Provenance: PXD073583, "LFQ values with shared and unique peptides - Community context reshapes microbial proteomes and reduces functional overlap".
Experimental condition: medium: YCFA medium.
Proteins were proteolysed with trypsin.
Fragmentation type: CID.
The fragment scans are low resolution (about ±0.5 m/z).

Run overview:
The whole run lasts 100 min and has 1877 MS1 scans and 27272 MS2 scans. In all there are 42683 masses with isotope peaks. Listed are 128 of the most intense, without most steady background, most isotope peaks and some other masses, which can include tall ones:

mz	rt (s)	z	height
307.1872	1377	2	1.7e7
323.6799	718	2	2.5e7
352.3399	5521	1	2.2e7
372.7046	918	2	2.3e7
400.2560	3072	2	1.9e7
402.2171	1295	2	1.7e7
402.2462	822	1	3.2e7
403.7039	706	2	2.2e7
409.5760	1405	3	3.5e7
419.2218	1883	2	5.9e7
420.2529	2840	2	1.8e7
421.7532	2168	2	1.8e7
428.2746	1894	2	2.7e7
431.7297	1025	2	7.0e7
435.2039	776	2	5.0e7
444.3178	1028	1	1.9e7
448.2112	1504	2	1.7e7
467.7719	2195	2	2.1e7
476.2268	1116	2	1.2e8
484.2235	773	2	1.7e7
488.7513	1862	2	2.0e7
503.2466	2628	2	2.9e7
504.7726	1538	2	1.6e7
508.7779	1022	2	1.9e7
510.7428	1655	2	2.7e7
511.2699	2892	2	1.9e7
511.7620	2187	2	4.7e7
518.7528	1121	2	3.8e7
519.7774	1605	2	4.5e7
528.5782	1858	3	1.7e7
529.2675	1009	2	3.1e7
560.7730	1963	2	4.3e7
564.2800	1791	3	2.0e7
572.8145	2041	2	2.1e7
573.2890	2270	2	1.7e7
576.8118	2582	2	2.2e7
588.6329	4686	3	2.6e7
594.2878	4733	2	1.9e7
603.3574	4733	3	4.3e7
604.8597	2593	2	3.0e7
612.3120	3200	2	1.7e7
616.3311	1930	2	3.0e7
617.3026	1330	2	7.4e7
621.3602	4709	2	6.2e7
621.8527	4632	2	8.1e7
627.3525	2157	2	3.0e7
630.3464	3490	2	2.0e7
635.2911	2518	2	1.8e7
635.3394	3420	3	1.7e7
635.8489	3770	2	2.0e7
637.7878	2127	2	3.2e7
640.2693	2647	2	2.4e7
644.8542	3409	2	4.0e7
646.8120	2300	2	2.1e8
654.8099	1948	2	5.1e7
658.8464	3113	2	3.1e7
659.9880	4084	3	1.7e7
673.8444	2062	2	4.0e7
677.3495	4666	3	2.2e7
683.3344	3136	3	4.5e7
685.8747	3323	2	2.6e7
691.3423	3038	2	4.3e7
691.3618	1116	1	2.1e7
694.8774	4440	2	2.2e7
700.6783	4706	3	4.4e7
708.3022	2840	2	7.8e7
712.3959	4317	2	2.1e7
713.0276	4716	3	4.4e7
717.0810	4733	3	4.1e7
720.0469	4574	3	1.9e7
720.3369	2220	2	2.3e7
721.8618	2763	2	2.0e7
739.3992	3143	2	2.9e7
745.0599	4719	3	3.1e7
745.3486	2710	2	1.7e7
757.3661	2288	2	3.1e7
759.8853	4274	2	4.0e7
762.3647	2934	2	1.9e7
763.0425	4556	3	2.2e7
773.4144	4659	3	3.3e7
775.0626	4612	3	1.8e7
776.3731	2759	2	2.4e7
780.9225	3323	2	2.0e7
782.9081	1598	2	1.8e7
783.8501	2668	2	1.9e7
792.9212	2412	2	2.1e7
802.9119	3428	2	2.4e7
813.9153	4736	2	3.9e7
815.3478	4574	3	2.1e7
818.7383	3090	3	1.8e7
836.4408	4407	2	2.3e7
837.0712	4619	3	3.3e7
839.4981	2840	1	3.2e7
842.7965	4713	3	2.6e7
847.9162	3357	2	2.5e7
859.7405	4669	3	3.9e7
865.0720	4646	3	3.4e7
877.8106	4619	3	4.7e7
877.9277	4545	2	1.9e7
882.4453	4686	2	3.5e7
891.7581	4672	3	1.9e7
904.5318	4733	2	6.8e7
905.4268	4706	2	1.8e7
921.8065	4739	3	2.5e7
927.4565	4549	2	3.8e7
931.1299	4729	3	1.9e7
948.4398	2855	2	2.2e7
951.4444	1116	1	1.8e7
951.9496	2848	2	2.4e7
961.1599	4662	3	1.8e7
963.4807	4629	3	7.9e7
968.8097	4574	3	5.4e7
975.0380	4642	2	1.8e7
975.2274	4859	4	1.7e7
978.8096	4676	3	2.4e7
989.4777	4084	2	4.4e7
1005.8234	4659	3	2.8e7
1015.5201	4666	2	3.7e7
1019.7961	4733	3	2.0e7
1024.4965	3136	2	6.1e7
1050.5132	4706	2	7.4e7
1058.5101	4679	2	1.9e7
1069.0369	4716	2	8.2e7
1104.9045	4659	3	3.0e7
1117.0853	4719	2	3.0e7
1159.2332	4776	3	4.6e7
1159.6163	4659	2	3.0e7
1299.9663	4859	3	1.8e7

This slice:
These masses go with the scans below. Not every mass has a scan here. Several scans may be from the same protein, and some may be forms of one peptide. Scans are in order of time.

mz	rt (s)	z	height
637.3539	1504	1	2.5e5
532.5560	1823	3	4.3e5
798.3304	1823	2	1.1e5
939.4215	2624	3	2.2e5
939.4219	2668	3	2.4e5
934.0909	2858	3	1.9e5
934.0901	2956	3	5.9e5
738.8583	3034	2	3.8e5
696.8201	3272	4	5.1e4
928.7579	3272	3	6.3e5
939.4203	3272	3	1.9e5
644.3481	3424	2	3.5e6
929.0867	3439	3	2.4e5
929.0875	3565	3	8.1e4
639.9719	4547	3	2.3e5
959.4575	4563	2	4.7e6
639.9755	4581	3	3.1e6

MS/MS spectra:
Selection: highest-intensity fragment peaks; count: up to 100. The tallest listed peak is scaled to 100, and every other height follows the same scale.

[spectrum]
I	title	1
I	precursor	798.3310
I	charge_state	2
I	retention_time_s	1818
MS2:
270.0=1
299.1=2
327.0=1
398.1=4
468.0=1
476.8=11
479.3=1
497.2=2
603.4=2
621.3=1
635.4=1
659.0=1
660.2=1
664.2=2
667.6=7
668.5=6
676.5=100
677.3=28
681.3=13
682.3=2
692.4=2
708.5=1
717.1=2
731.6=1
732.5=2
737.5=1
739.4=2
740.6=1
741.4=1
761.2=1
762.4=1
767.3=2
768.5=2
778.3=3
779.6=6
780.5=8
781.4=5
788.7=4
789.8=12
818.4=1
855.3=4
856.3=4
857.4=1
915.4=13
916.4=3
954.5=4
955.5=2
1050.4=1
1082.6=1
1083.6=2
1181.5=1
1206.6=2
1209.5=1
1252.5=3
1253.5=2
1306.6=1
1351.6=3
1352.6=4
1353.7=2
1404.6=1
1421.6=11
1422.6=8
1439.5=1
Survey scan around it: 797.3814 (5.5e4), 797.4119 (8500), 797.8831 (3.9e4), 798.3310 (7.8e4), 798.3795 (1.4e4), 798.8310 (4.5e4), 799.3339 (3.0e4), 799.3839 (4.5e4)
Top candidate: YYAMDRDNNYDR
Estimated confidence: 0.95
Fragment matches: {"a2": 299.1, "b3": 398.1, "y7^2": 476.8, "y5": 681.3, "y5 isotope": 682.3, "y6-18": 778.3, "b7": 915.4, "b7 isotope": 916.4, "y10-17": 1252.5, "y10-17 isotope": 1253.5, "b11": 1421.6, "b11 isotope": 1422.6}

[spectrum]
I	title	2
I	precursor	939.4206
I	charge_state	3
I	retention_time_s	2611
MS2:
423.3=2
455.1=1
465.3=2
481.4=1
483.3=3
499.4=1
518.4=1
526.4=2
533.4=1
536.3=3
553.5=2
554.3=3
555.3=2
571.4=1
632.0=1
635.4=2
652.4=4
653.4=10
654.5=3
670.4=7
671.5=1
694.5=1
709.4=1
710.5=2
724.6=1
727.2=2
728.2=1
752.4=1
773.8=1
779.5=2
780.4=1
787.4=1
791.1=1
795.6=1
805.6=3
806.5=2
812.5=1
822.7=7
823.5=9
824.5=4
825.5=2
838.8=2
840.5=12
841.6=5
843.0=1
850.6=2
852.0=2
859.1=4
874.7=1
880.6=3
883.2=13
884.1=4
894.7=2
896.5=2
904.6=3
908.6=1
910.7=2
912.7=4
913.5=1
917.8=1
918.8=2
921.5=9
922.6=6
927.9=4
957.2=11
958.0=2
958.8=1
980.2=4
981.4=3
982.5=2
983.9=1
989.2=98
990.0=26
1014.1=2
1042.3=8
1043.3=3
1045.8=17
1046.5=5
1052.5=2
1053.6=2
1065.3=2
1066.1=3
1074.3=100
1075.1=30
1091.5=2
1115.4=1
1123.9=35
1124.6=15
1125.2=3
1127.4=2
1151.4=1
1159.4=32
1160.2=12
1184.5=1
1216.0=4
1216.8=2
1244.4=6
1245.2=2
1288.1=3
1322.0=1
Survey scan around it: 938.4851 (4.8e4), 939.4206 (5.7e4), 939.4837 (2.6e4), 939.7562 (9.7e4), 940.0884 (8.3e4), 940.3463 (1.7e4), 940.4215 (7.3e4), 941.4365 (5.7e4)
Top candidate: GNASGLAVGLPDGQMGNSEVGHM[Oxidation]NM[Oxidation]GAGR
Estimated confidence: 0.45
Close rivals: GNASGLAVGLPDGQM[Oxidation]GNSEVGHM[Oxidation]NMGAGR, probability 0.25; GNASGLAVGLPDGQM[Oxidation]GNSEVGHMNM[Oxidation]GAGR, probability 0.20
Localization is not certain.
Fragment matches, taking the likeliest candidate: {"b7-17": 554.3, "b8-18": 652.4, "b8-17": 653.4, "b8-17 isotope": 654.5, "b8": 670.4, "b8 isotope": 671.5, "b10-17": 823.5, "b10-17 isotope": 824.5, "b10": 840.5, "b10 isotope": 841.6, "y17^2": 883.2, "y19^2": 989.2, "y20^2": 1045.8, "b12": 1052.5, "b12 isotope": 1053.6, "y21^2": 1074.3, "y22^2": 1123.9, "y23^2": 1159.4}

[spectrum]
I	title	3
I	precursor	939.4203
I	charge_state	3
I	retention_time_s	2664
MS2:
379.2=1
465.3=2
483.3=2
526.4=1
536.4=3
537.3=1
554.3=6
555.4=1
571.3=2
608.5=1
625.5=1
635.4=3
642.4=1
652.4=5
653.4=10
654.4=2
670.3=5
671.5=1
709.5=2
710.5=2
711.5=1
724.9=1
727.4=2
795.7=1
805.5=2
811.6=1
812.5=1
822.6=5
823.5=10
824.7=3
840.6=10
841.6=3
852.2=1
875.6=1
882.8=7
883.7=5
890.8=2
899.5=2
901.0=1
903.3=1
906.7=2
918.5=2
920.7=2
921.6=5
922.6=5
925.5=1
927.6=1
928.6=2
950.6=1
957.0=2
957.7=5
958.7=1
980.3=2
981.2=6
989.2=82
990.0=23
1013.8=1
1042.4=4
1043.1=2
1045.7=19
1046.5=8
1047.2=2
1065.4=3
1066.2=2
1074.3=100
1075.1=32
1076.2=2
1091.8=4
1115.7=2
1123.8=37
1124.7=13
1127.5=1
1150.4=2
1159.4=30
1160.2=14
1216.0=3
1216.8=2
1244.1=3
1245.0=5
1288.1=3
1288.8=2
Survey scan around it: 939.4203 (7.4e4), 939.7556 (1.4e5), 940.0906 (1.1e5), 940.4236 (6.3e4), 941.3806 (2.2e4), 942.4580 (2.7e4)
Top candidate: GNASGLAVGLPDGQMGNSEVGHM[Oxidation]NM[Oxidation]GAGR
Estimated confidence: 0.60
Close rivals: GNASGLAVGLPDGQM[Oxidation]GNSEVGHM[Oxidation]NMGAGR, probability 0.15; GNASGLAVGLPDGQM[Oxidation]GNSEVGHMNM[Oxidation]GAGR, probability 0.10
Localization is not certain.
Fragment matches, taking the likeliest candidate: {"b6-17": 483.3, "b7-17": 554.3, "b7-17 isotope": 555.4, "b8-18": 652.4, "b8-17": 653.4, "b8-17 isotope": 654.4, "b8": 670.3, "b9": 727.4, "b10-18": 822.6, "b10-17": 823.5, "b10-17 isotope": 824.7, "b10": 840.6, "b10 isotope": 841.6, "y19^2": 989.2, "y20^2": 1045.7, "y21^2": 1074.3, "y22^2": 1123.8, "y23^2": 1159.4, "y25^2": 1244.1}

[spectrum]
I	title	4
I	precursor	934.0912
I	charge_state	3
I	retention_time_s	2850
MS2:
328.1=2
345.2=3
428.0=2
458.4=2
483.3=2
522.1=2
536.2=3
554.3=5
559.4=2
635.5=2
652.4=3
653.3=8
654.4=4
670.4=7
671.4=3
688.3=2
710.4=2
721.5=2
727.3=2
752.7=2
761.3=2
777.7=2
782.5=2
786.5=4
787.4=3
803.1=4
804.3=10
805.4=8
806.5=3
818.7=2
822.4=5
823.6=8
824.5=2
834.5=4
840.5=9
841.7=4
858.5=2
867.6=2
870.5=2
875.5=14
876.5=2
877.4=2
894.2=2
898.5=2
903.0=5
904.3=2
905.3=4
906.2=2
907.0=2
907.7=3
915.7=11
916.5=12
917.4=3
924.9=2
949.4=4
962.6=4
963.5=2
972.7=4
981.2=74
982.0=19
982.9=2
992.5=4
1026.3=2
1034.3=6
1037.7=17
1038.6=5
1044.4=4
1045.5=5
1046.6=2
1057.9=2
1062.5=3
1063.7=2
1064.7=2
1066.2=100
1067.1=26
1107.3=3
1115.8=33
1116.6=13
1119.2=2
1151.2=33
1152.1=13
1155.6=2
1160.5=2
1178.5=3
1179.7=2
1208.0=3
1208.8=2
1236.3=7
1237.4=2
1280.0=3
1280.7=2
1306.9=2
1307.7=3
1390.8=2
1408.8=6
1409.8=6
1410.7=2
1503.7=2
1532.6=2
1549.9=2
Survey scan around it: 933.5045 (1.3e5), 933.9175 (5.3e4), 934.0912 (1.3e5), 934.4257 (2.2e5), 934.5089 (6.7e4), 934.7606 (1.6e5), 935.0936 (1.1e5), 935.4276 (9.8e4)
Top candidate: GNASGLAVGLPDGQMGNSEVGHM[Oxidation]NMGAGR
Estimated confidence: 0.65
Close rivals: GNASGLAVGLPDGQMGNSEVGHMNM[Oxidation]GAGR, probability 0.20
Localization is not certain.
Fragment matches, taking the likeliest candidate: {"b7-17": 554.3, "b8-18": 652.4, "b8-17": 653.3, "b8-17 isotope": 654.4, "b8": 670.4, "b8 isotope": 671.4, "b10-18": 822.4, "b10": 840.5, "b10 isotope": 841.7, "y19^2": 981.2, "y20^2": 1037.7, "y10": 1045.5, "y10 isotope": 1046.6, "y21^2": 1066.2, "y22^2": 1115.8, "y23^2": 1151.2, "y25^2": 1236.3}

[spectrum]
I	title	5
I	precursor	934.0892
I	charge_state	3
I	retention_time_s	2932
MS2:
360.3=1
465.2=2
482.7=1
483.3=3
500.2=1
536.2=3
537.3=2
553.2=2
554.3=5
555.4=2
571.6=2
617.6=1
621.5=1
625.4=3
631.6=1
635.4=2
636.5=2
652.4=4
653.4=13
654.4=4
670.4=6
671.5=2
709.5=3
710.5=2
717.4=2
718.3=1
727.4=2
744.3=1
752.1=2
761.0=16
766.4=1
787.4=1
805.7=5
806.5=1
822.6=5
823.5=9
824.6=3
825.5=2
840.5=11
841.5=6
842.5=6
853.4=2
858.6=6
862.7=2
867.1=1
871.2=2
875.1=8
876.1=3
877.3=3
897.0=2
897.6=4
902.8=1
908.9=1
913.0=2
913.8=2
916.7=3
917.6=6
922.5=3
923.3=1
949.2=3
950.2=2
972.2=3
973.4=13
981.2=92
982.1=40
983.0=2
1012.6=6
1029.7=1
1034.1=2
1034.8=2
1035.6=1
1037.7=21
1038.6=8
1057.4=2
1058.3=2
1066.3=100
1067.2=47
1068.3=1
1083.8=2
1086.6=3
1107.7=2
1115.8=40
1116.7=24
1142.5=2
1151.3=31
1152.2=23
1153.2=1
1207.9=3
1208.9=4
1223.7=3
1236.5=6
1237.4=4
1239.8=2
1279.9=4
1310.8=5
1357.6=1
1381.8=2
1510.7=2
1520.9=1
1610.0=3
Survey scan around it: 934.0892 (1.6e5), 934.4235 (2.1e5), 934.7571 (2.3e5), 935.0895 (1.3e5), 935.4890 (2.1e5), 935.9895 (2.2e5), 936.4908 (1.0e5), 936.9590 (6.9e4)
Top candidate: GNASGLAVGLPDGQMGNSEVGHMNM[Oxidation]GAGR
Estimated confidence: 0.45
Close rivals: GNASGLAVGLPDGQM[Oxidation]GNSEVGHMNMGAGR, probability 0.30; GNASGLAVGLPDGQMGNSEVGHM[Oxidation]NMGAGR, probability 0.20
Localization is not certain.
Fragment matches, taking the likeliest candidate: {"b7-17": 554.3, "b7-17 isotope": 555.4, "b8-18": 652.4, "b8-17": 653.4, "b8-17 isotope": 654.4, "b8": 670.4, "b8 isotope": 671.5, "b9": 727.4, "b10-18": 822.6, "b10-17": 823.5, "b10-17 isotope": 824.6, "b10": 840.5, "b10 isotope": 841.5, "y17^2": 875.1, "y19^2": 981.2, "y20^2": 1037.7, "y21^2": 1066.3, "y22^2": 1115.8, "y23^2": 1151.3, "y24^2": 1207.9, "y26^2": 1279.9}

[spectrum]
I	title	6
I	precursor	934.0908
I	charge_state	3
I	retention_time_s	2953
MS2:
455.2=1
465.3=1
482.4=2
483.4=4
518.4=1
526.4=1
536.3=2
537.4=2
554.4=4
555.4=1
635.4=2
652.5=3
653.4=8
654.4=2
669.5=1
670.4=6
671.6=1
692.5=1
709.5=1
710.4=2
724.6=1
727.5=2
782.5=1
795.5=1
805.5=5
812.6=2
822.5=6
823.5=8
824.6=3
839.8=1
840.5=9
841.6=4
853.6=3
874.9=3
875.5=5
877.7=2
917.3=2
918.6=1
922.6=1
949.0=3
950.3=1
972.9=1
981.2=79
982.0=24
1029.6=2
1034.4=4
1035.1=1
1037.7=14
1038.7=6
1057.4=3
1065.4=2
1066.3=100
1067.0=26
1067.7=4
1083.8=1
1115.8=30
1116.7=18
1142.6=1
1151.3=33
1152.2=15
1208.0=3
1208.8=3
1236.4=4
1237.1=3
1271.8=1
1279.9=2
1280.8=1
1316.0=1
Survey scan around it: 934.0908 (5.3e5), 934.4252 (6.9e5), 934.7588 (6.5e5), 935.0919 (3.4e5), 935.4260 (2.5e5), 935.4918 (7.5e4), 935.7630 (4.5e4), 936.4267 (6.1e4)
Top candidate: GNASGLAVGLPDGQM[Oxidation]GNSEVGHMNMGAGR
Estimated confidence: 0.65
Close rivals: GNASGLAVGLPDGQMGNSEVGHM[Oxidation]NMGAGR, probability 0.10; GNASGLAVGLPDGQMGNSEVGHMNM[Oxidation]GAGR, probability 0.10
Localization is not certain.
Fragment matches, taking the likeliest candidate: {"b6-18": 482.4, "b8-17": 653.4, "b8-17 isotope": 654.4, "b8": 670.4, "b8 isotope": 671.6, "b9-17": 710.4, "y24^3": 805.5, "b10-17": 823.5, "b10-17 isotope": 824.6, "b10": 840.5, "b10 isotope": 841.6, "y26^3": 853.6, "y17^2": 874.9, "y19^2": 981.2, "y20^2": 1037.7, "y21^2": 1066.3, "y22^2": 1115.8, "y23^2": 1151.3, "y25^2": 1236.4}

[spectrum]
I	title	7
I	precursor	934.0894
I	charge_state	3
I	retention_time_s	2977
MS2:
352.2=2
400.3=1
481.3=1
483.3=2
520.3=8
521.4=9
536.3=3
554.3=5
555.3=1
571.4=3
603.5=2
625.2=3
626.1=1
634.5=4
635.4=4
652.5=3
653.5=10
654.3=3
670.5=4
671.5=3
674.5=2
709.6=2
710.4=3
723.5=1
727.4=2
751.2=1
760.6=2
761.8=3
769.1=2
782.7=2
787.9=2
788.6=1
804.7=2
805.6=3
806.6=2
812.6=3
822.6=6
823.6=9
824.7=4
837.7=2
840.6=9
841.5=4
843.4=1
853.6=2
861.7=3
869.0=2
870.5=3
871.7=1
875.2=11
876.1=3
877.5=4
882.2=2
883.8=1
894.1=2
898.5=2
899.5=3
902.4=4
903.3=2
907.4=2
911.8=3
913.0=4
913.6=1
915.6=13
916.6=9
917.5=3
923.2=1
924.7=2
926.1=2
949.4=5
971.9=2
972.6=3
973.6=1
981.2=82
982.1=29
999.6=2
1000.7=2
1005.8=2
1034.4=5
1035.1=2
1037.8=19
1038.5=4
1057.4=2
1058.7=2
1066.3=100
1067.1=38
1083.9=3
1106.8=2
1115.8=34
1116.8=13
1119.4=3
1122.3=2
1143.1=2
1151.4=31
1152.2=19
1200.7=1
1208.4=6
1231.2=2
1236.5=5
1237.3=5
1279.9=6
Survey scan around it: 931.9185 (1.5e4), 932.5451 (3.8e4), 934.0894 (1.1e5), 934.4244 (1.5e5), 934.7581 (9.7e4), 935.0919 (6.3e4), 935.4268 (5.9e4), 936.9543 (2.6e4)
Top candidate: GNASGLAVGLPDGQM[Oxidation]GNSEVGHMNMGAGR
Estimated confidence: 0.30
Close rivals: GNASGLAVGLPDGQMGNSEVGHM[Oxidation]NMGAGR, probability 0.30; GNASGLAVGLPDGQMGNSEVGHMNM[Oxidation]GAGR, probability 0.30
Localization is not certain.
Fragment matches, taking the likeliest candidate: {"b7-17": 554.3, "b7-17 isotope": 555.3, "b7": 571.4, "b8-17": 653.5, "b8-17 isotope": 654.3, "b8": 670.5, "b10-17": 823.6, "b10-17 isotope": 824.7, "b10": 840.6, "b10 isotope": 841.5, "y17^2": 875.2, "y19^2": 981.2, "y20^2": 1037.8, "y21^2": 1066.3, "y22^2": 1115.8, "y23^2": 1151.4}

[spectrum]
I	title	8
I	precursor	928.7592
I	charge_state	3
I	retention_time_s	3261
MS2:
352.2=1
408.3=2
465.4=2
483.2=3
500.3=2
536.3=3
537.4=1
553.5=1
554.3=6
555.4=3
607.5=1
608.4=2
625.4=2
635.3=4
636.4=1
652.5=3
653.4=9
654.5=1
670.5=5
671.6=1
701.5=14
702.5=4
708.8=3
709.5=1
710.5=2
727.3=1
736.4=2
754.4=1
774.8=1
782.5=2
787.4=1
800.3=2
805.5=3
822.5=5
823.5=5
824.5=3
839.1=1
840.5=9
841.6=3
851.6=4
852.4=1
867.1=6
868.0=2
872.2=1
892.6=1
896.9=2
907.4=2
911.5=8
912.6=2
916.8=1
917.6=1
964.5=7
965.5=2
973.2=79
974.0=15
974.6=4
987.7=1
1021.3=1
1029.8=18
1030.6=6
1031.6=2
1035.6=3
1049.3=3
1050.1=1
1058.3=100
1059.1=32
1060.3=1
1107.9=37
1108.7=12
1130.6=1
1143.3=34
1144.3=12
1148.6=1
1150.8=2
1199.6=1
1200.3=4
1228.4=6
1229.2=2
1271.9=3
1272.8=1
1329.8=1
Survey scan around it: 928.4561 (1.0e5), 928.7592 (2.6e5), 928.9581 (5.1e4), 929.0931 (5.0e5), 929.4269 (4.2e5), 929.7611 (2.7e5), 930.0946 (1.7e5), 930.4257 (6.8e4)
Top candidate: GNASGLAVGLPDGQMGNSEVGHMNMGAGR
Estimated confidence: 0.99
Fragment matches: {"b7-17": 554.3, "b7-17 isotope": 555.4, "b8-18": 652.5, "b8-17": 653.4, "b8-17 isotope": 654.5, "b8": 670.5, "b8 isotope": 671.6, "y7": 736.4, "b10-18": 822.5, "b10": 840.5, "b10 isotope": 841.6, "y17^2": 867.1, "y19^2": 973.2, "y20^2 or y10": 1029.8, "b12-17": 1035.6, "y21^2": 1058.3, "y22^2": 1107.9, "y23^2": 1143.3, "y26^2": 1271.9}

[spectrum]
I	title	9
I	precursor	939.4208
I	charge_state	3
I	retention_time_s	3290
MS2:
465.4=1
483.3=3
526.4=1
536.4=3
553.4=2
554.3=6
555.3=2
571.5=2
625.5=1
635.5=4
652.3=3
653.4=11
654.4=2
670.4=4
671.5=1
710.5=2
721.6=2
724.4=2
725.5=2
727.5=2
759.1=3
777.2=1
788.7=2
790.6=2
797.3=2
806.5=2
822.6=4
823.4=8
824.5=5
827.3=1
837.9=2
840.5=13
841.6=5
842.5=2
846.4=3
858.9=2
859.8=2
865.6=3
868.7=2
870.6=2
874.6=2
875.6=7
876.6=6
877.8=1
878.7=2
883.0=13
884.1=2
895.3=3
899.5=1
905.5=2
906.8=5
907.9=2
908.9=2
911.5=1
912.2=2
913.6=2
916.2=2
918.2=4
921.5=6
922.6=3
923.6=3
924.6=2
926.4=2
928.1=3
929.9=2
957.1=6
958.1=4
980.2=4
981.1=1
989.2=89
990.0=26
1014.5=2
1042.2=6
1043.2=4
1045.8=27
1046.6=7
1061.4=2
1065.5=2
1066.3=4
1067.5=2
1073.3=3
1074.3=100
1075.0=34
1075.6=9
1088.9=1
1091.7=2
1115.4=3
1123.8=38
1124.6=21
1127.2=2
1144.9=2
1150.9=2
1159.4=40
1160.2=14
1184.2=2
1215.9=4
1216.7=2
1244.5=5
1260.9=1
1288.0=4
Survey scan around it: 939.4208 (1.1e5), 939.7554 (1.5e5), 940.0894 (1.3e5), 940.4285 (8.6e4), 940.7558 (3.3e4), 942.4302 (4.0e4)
Compared with scan 8, the neutral mass is about 31.98 Da heavier. The peaks in common include that scan's b8 and b10. Moved by the same mass, divided by the ion's charge: that scan's y17^2 to 883.0, y19^2 to 989.2, y21^2 to 1074.3, y22^2 to 1123.8, y23^2 to 1159.4.
Top candidate: GNASGLAVGLPDGQMGNSEVGHM[Oxidation]NM[Oxidation]GAGR
Estimated confidence: 0.85
Fragment matches: {"b7-17": 554.3, "b7-17 isotope": 555.3, "b8-18": 652.3, "b8-17": 653.4, "b8-17 isotope": 654.4, "b8": 670.4, "b8 isotope": 671.5, "b10-17": 823.4, "b10-17 isotope": 824.5, "b10": 840.5, "b10 isotope": 841.6, "y17^2": 883.0, "y19^2": 989.2, "y20^2": 1045.8, "y21^2": 1074.3, "y22^2": 1123.8, "y23^2": 1159.4}

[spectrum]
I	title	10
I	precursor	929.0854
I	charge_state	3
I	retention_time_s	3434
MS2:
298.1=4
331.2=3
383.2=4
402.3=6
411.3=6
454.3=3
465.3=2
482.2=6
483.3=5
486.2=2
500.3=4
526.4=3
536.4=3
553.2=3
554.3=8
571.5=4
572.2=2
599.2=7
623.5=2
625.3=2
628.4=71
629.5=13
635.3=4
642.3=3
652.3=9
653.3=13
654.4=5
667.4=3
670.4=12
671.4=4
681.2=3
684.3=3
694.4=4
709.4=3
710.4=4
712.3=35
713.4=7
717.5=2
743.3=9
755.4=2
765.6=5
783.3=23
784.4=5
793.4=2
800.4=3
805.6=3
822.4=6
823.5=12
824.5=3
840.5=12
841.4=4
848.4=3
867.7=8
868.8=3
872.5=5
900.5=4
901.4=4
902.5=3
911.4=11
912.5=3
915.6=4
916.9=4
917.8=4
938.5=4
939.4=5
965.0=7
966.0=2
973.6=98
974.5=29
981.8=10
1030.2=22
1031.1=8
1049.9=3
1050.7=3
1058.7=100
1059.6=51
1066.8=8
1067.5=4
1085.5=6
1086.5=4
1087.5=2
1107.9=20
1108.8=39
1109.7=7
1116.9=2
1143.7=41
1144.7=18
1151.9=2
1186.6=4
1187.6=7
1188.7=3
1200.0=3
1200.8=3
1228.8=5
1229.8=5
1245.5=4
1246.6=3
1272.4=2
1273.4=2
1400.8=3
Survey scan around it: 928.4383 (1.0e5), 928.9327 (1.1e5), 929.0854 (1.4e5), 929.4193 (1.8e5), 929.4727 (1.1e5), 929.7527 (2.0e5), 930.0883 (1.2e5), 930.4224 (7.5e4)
Compared with scan 8, this peptide measures about 0.98 Da heavier. Recurring here: that scan's b8, b10, y19^2, y21^2, y22^2 and y23^2.
Top candidate: GNASGLAVGLPDGQMGN[Deamidated]SEVGHMNMGAGR
Estimated confidence: 0.65
Close rivals: GNASGLAVGLPDGQMGNSEVGHMN[Deamidated]MGAGR, probability 0.20; GNASGLAVGLPDGQ[Deamidated]MGNSEVGHMNMGAGR, probability 0.05
Localization is not certain.
Fragment matches, taking the likeliest candidate: {"b6": 500.3, "b7-17": 554.3, "b8-18": 652.3, "b8-17": 653.3, "b8-17 isotope": 654.4, "b8": 670.4, "b8 isotope": 671.4, "b10-17": 823.5, "b10-17 isotope": 824.5, "b10": 840.5, "b10 isotope": 841.4, "y19^2": 973.6, "y20^2": 1030.2, "y21^2": 1058.7, "y22^2": 1107.9, "y23^2": 1143.7, "y12": 1245.5, "y12 isotope": 1246.6}

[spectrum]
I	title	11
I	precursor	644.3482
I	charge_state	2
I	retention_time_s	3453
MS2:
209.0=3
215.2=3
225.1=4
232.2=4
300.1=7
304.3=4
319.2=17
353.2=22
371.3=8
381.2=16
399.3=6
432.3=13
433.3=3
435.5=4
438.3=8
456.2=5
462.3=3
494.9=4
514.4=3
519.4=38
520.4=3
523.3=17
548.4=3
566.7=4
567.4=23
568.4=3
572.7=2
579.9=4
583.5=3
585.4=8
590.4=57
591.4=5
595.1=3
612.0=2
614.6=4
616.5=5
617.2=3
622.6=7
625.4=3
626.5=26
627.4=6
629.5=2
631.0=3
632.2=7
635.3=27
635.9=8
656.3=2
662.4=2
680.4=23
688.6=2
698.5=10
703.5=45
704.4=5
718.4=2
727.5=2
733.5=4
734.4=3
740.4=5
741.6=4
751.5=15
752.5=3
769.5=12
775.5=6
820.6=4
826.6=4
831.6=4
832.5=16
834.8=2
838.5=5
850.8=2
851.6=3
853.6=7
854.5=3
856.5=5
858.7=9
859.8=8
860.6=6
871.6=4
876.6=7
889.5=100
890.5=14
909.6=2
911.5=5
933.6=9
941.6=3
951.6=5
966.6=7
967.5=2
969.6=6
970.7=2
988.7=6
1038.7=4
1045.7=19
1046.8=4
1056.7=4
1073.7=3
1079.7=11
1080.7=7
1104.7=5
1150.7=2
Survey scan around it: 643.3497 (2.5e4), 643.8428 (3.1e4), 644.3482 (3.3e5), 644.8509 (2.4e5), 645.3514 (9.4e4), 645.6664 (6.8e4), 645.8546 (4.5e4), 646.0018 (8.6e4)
Top candidate: ELGVGEIASLSGR
Estimated confidence: 0.99
Fragment matches: {"b2-18": 225.1, "y2": 232.2, "b3": 300.1, "y3": 319.2, "a4": 371.3, "b4-18": 381.2, "b4": 399.3, "y4": 432.3, "y4 isotope": 433.3, "b5-18": 438.3, "b5": 456.2, "y5": 519.4, "y5 isotope": 520.4, "y11^2": 523.3, "b6-18": 567.4, "b6-18 isotope": 568.4, "b6": 585.4, "y6": 590.4, "y6 isotope": 591.4, "prec-18^2": 635.3, "b7-18": 680.4, "b7": 698.5, "y7": 703.5, "y7 isotope": 704.4, "b8-18": 751.5, "b8-18 isotope": 752.5, "b8": 769.5, "y8": 832.5, "b9-18": 838.5, "b9": 856.5, "y9-18": 871.6, "y9": 889.5, "y9 isotope": 890.5, "b10-18": 951.6, "b10": 969.6, "b10 isotope": 970.7, "y10": 988.7, "y11": 1045.7, "y11 isotope": 1046.8, "b11": 1056.7}

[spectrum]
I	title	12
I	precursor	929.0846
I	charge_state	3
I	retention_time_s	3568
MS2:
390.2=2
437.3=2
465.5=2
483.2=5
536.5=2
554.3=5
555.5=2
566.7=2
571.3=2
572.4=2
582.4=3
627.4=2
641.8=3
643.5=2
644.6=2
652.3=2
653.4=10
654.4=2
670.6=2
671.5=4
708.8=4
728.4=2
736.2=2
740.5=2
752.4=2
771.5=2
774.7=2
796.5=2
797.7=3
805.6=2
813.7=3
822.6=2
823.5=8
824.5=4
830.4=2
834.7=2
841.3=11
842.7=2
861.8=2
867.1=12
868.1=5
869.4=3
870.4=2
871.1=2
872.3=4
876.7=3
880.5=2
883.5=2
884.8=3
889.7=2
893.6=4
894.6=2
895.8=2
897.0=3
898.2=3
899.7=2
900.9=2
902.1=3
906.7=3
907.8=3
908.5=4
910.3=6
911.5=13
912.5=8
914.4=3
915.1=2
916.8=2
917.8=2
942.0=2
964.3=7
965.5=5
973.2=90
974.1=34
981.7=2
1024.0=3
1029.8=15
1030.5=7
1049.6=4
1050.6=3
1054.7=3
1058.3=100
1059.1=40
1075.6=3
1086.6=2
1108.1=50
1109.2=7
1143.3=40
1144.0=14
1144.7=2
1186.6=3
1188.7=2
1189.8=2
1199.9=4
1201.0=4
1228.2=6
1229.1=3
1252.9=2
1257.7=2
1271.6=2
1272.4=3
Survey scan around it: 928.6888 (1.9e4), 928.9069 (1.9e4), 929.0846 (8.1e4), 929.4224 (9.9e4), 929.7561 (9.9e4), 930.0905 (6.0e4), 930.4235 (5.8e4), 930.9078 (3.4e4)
Against scan 8, this peptide measures about 0.98 Da heavier. Shared peaks include scan 8's y17^2, y19^2, y21^2, y23^2 and y26^2.
Top candidate: GN[Deamidated]ASGLAVGLPDGQMGNSEVGHMNMGAGR
Estimated confidence: 0.55
Close rivals: GNASGLAVGLPDGQMGNSEVGHMN[Deamidated]MGAGR, probability 0.15
Localization is not certain.
Fragment matches, taking the likeliest candidate: {"b6-18": 483.2, "b7-18": 554.3, "b8-18": 653.4, "b8-18 isotope": 654.4, "y14^2": 708.8, "b10-18": 823.5, "b10-18 isotope": 824.5, "b10": 841.3, "y17^2": 867.1, "y19^2": 973.2, "y20^2": 1029.8, "y21^2": 1058.3, "y23^2": 1143.3, "y25^2": 1228.2, "y26^2": 1271.6}

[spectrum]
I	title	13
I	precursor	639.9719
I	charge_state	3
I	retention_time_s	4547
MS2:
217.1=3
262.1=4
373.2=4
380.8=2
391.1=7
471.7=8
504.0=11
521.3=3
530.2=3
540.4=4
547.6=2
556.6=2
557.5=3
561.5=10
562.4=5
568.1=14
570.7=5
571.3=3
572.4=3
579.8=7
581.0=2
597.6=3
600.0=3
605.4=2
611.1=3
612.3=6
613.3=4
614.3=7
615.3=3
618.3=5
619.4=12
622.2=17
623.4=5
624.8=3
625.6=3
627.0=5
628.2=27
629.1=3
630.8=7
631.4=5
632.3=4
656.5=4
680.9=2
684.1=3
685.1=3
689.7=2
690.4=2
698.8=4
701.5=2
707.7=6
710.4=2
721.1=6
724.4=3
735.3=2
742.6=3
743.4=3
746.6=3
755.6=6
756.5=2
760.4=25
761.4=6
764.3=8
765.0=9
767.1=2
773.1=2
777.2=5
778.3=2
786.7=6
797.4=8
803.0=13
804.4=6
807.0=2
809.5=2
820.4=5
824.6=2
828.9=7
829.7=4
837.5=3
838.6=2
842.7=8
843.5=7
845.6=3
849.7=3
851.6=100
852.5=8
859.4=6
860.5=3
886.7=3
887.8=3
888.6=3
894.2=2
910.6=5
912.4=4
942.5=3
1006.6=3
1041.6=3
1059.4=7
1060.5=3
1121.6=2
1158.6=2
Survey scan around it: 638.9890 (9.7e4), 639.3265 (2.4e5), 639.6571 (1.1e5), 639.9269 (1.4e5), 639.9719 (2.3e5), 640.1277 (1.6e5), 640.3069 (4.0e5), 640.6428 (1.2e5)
Top candidate: DTPPESGIDFVQQLEDK
Estimated confidence: 0.99
Fragment matches: {"b2": 217.1, "y2": 262.1, "y3": 391.1, "y8^2": 504.0, "y9^2": 561.5, "y5-18": 614.3, "y6": 760.4, "y6 isotope": 761.4, "b8": 797.4, "y14^2": 803.0, "y15-18^2 or y15-17^2": 842.7, "y15^2": 851.6, "y7": 859.4, "y7 isotope": 860.5, "b9": 912.4, "y8": 1006.6, "b10": 1059.4, "b10 isotope": 1060.5}

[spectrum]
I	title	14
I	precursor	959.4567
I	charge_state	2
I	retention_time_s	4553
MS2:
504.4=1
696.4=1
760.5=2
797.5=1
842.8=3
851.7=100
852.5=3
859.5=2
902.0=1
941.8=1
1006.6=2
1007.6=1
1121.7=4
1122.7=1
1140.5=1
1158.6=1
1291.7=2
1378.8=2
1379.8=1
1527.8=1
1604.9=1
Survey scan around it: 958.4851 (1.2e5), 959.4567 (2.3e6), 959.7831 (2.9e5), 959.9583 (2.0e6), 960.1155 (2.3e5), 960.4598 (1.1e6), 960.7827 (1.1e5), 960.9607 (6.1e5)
The same neutral mass as scan 13, at another charge and at about the same time. The peaks in common include scan 13's b8, y6, y8 and y15^2.
Top candidate: DTPPESGIDFVQQLEDK
Estimated confidence: 0.99
Fragment matches: {"y4": 504.4, "y6": 760.5, "b8": 797.5, "y15-18^2": 842.8, "y15^2": 851.7, "y8": 1006.6, "y8 isotope": 1007.6, "y9": 1121.7, "y9 isotope": 1122.7, "b11": 1158.6, "y11": 1291.7, "b14": 1527.8}

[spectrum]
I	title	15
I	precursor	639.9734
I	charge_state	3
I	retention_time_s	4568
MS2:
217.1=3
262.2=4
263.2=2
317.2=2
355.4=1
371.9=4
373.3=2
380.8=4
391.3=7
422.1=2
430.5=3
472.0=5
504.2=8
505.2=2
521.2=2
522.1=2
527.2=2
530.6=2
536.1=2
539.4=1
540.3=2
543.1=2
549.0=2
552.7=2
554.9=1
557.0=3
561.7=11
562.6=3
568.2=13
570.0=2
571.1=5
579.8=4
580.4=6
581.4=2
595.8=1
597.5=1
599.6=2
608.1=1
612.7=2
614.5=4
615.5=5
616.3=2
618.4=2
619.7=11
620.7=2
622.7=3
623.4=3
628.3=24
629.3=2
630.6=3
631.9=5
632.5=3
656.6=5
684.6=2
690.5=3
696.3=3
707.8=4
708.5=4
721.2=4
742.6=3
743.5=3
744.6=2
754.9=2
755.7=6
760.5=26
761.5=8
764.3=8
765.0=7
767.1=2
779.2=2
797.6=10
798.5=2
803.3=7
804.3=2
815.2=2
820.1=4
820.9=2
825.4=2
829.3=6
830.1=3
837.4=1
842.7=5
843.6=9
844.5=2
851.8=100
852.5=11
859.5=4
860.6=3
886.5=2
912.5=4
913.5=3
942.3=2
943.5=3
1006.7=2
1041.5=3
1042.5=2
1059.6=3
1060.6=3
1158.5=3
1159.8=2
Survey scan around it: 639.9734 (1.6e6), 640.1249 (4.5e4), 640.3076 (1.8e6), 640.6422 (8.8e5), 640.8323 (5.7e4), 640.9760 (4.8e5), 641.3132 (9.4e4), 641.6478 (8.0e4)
The same neutral mass as scan 14, at another charge and at about the same time. Shared peaks include scan 14's b8, b11, y6 and y15^2.
Top candidate: DTPPESGIDFVQQLEDK
Estimated confidence: 0.99
Fragment matches: {"b2": 217.1, "y2": 262.2, "y3": 391.3, "y8^2 or y4": 504.2, "b5": 540.3, "y9^2": 561.7, "y5": 632.5, "y6": 760.5, "y6 isotope": 761.5, "b14^2": 764.3, "b8": 797.6, "b8 isotope": 798.5, "y15^2": 851.8, "y7": 859.5, "y7 isotope": 860.6, "b9": 912.5, "b10": 1059.6, "b11": 1158.5}

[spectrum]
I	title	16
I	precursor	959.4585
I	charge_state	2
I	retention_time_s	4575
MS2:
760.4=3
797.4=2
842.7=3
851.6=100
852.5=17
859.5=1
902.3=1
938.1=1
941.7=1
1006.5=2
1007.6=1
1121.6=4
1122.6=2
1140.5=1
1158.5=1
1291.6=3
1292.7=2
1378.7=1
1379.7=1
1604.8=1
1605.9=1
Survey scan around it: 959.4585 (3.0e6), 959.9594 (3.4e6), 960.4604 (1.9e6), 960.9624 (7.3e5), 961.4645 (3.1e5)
Same precursor as scan 14 and at about the same time. The peaks in common include that scan's b8, y6, y8, y9, y11 and y15^2.
Top candidate: DTPPESGIDFVQQLEDK
Estimated confidence: 0.99
Fragment matches: {"y6": 760.4, "b8": 797.4, "y15-18^2": 842.7, "y15^2": 851.6, "y7": 859.5, "y8": 1006.5, "y8 isotope": 1007.6, "y9": 1121.6, "y9 isotope": 1122.6, "b11-18": 1140.5, "y11": 1291.6, "y11 isotope": 1292.7}

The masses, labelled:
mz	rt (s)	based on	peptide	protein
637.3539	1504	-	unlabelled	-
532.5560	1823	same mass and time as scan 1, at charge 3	YYAMDRDNNYDR	gpmI
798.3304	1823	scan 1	YYAMDRDNNYDR	gpmI
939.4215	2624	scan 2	GNASGLAVGLPDGQMGNSEVGHM[Oxidation]NM[Oxidation]GAGR (site uncertain)	gpmI
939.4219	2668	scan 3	GNASGLAVGLPDGQMGNSEVGHM[Oxidation]NM[Oxidation]GAGR (site uncertain)	gpmI
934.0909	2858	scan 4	GNASGLAVGLPDGQMGNSEVGHM[Oxidation]NMGAGR (site uncertain)	gpmI
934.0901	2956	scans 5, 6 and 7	GNASGLAVGLPDGQM[Oxidation]GNSEVGHMNMGAGR (site uncertain)	gpmI
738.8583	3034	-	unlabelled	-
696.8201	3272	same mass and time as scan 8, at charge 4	GNASGLAVGLPDGQMGNSEVGHMNMGAGR	gpmI
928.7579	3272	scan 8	GNASGLAVGLPDGQMGNSEVGHMNMGAGR	gpmI
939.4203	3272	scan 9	GNASGLAVGLPDGQMGNSEVGHM[Oxidation]NM[Oxidation]GAGR	gpmI
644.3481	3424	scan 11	ELGVGEIASLSGR	gpmI
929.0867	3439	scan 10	GNASGLAVGLPDGQMGN[Deamidated]SEVGHMNMGAGR (site uncertain)	gpmI
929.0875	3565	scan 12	GN[Deamidated]ASGLAVGLPDGQMGNSEVGHMNMGAGR (uncertain)	gpmI, if the peptide is right
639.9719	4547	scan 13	DTPPESGIDFVQQLEDK	gpmI
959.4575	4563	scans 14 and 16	DTPPESGIDFVQQLEDK	gpmI
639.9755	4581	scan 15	DTPPESGIDFVQQLEDK	gpmI

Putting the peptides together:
- Scans 1, 2, 3, 4, 5, 6, 7, 8, 9, 10, 11, 13, 14, 15 and 16: 4 peptides of 2,3-bisphosphoglycerate-independent phosphoglycerate mutase (gpmI, A0A1M5QFC0, Butyrivibrio fibrisolvens). These scans cover residues 46-74, 155-171 and 174-198 of its 516 residues. Scan 12 may belong here too.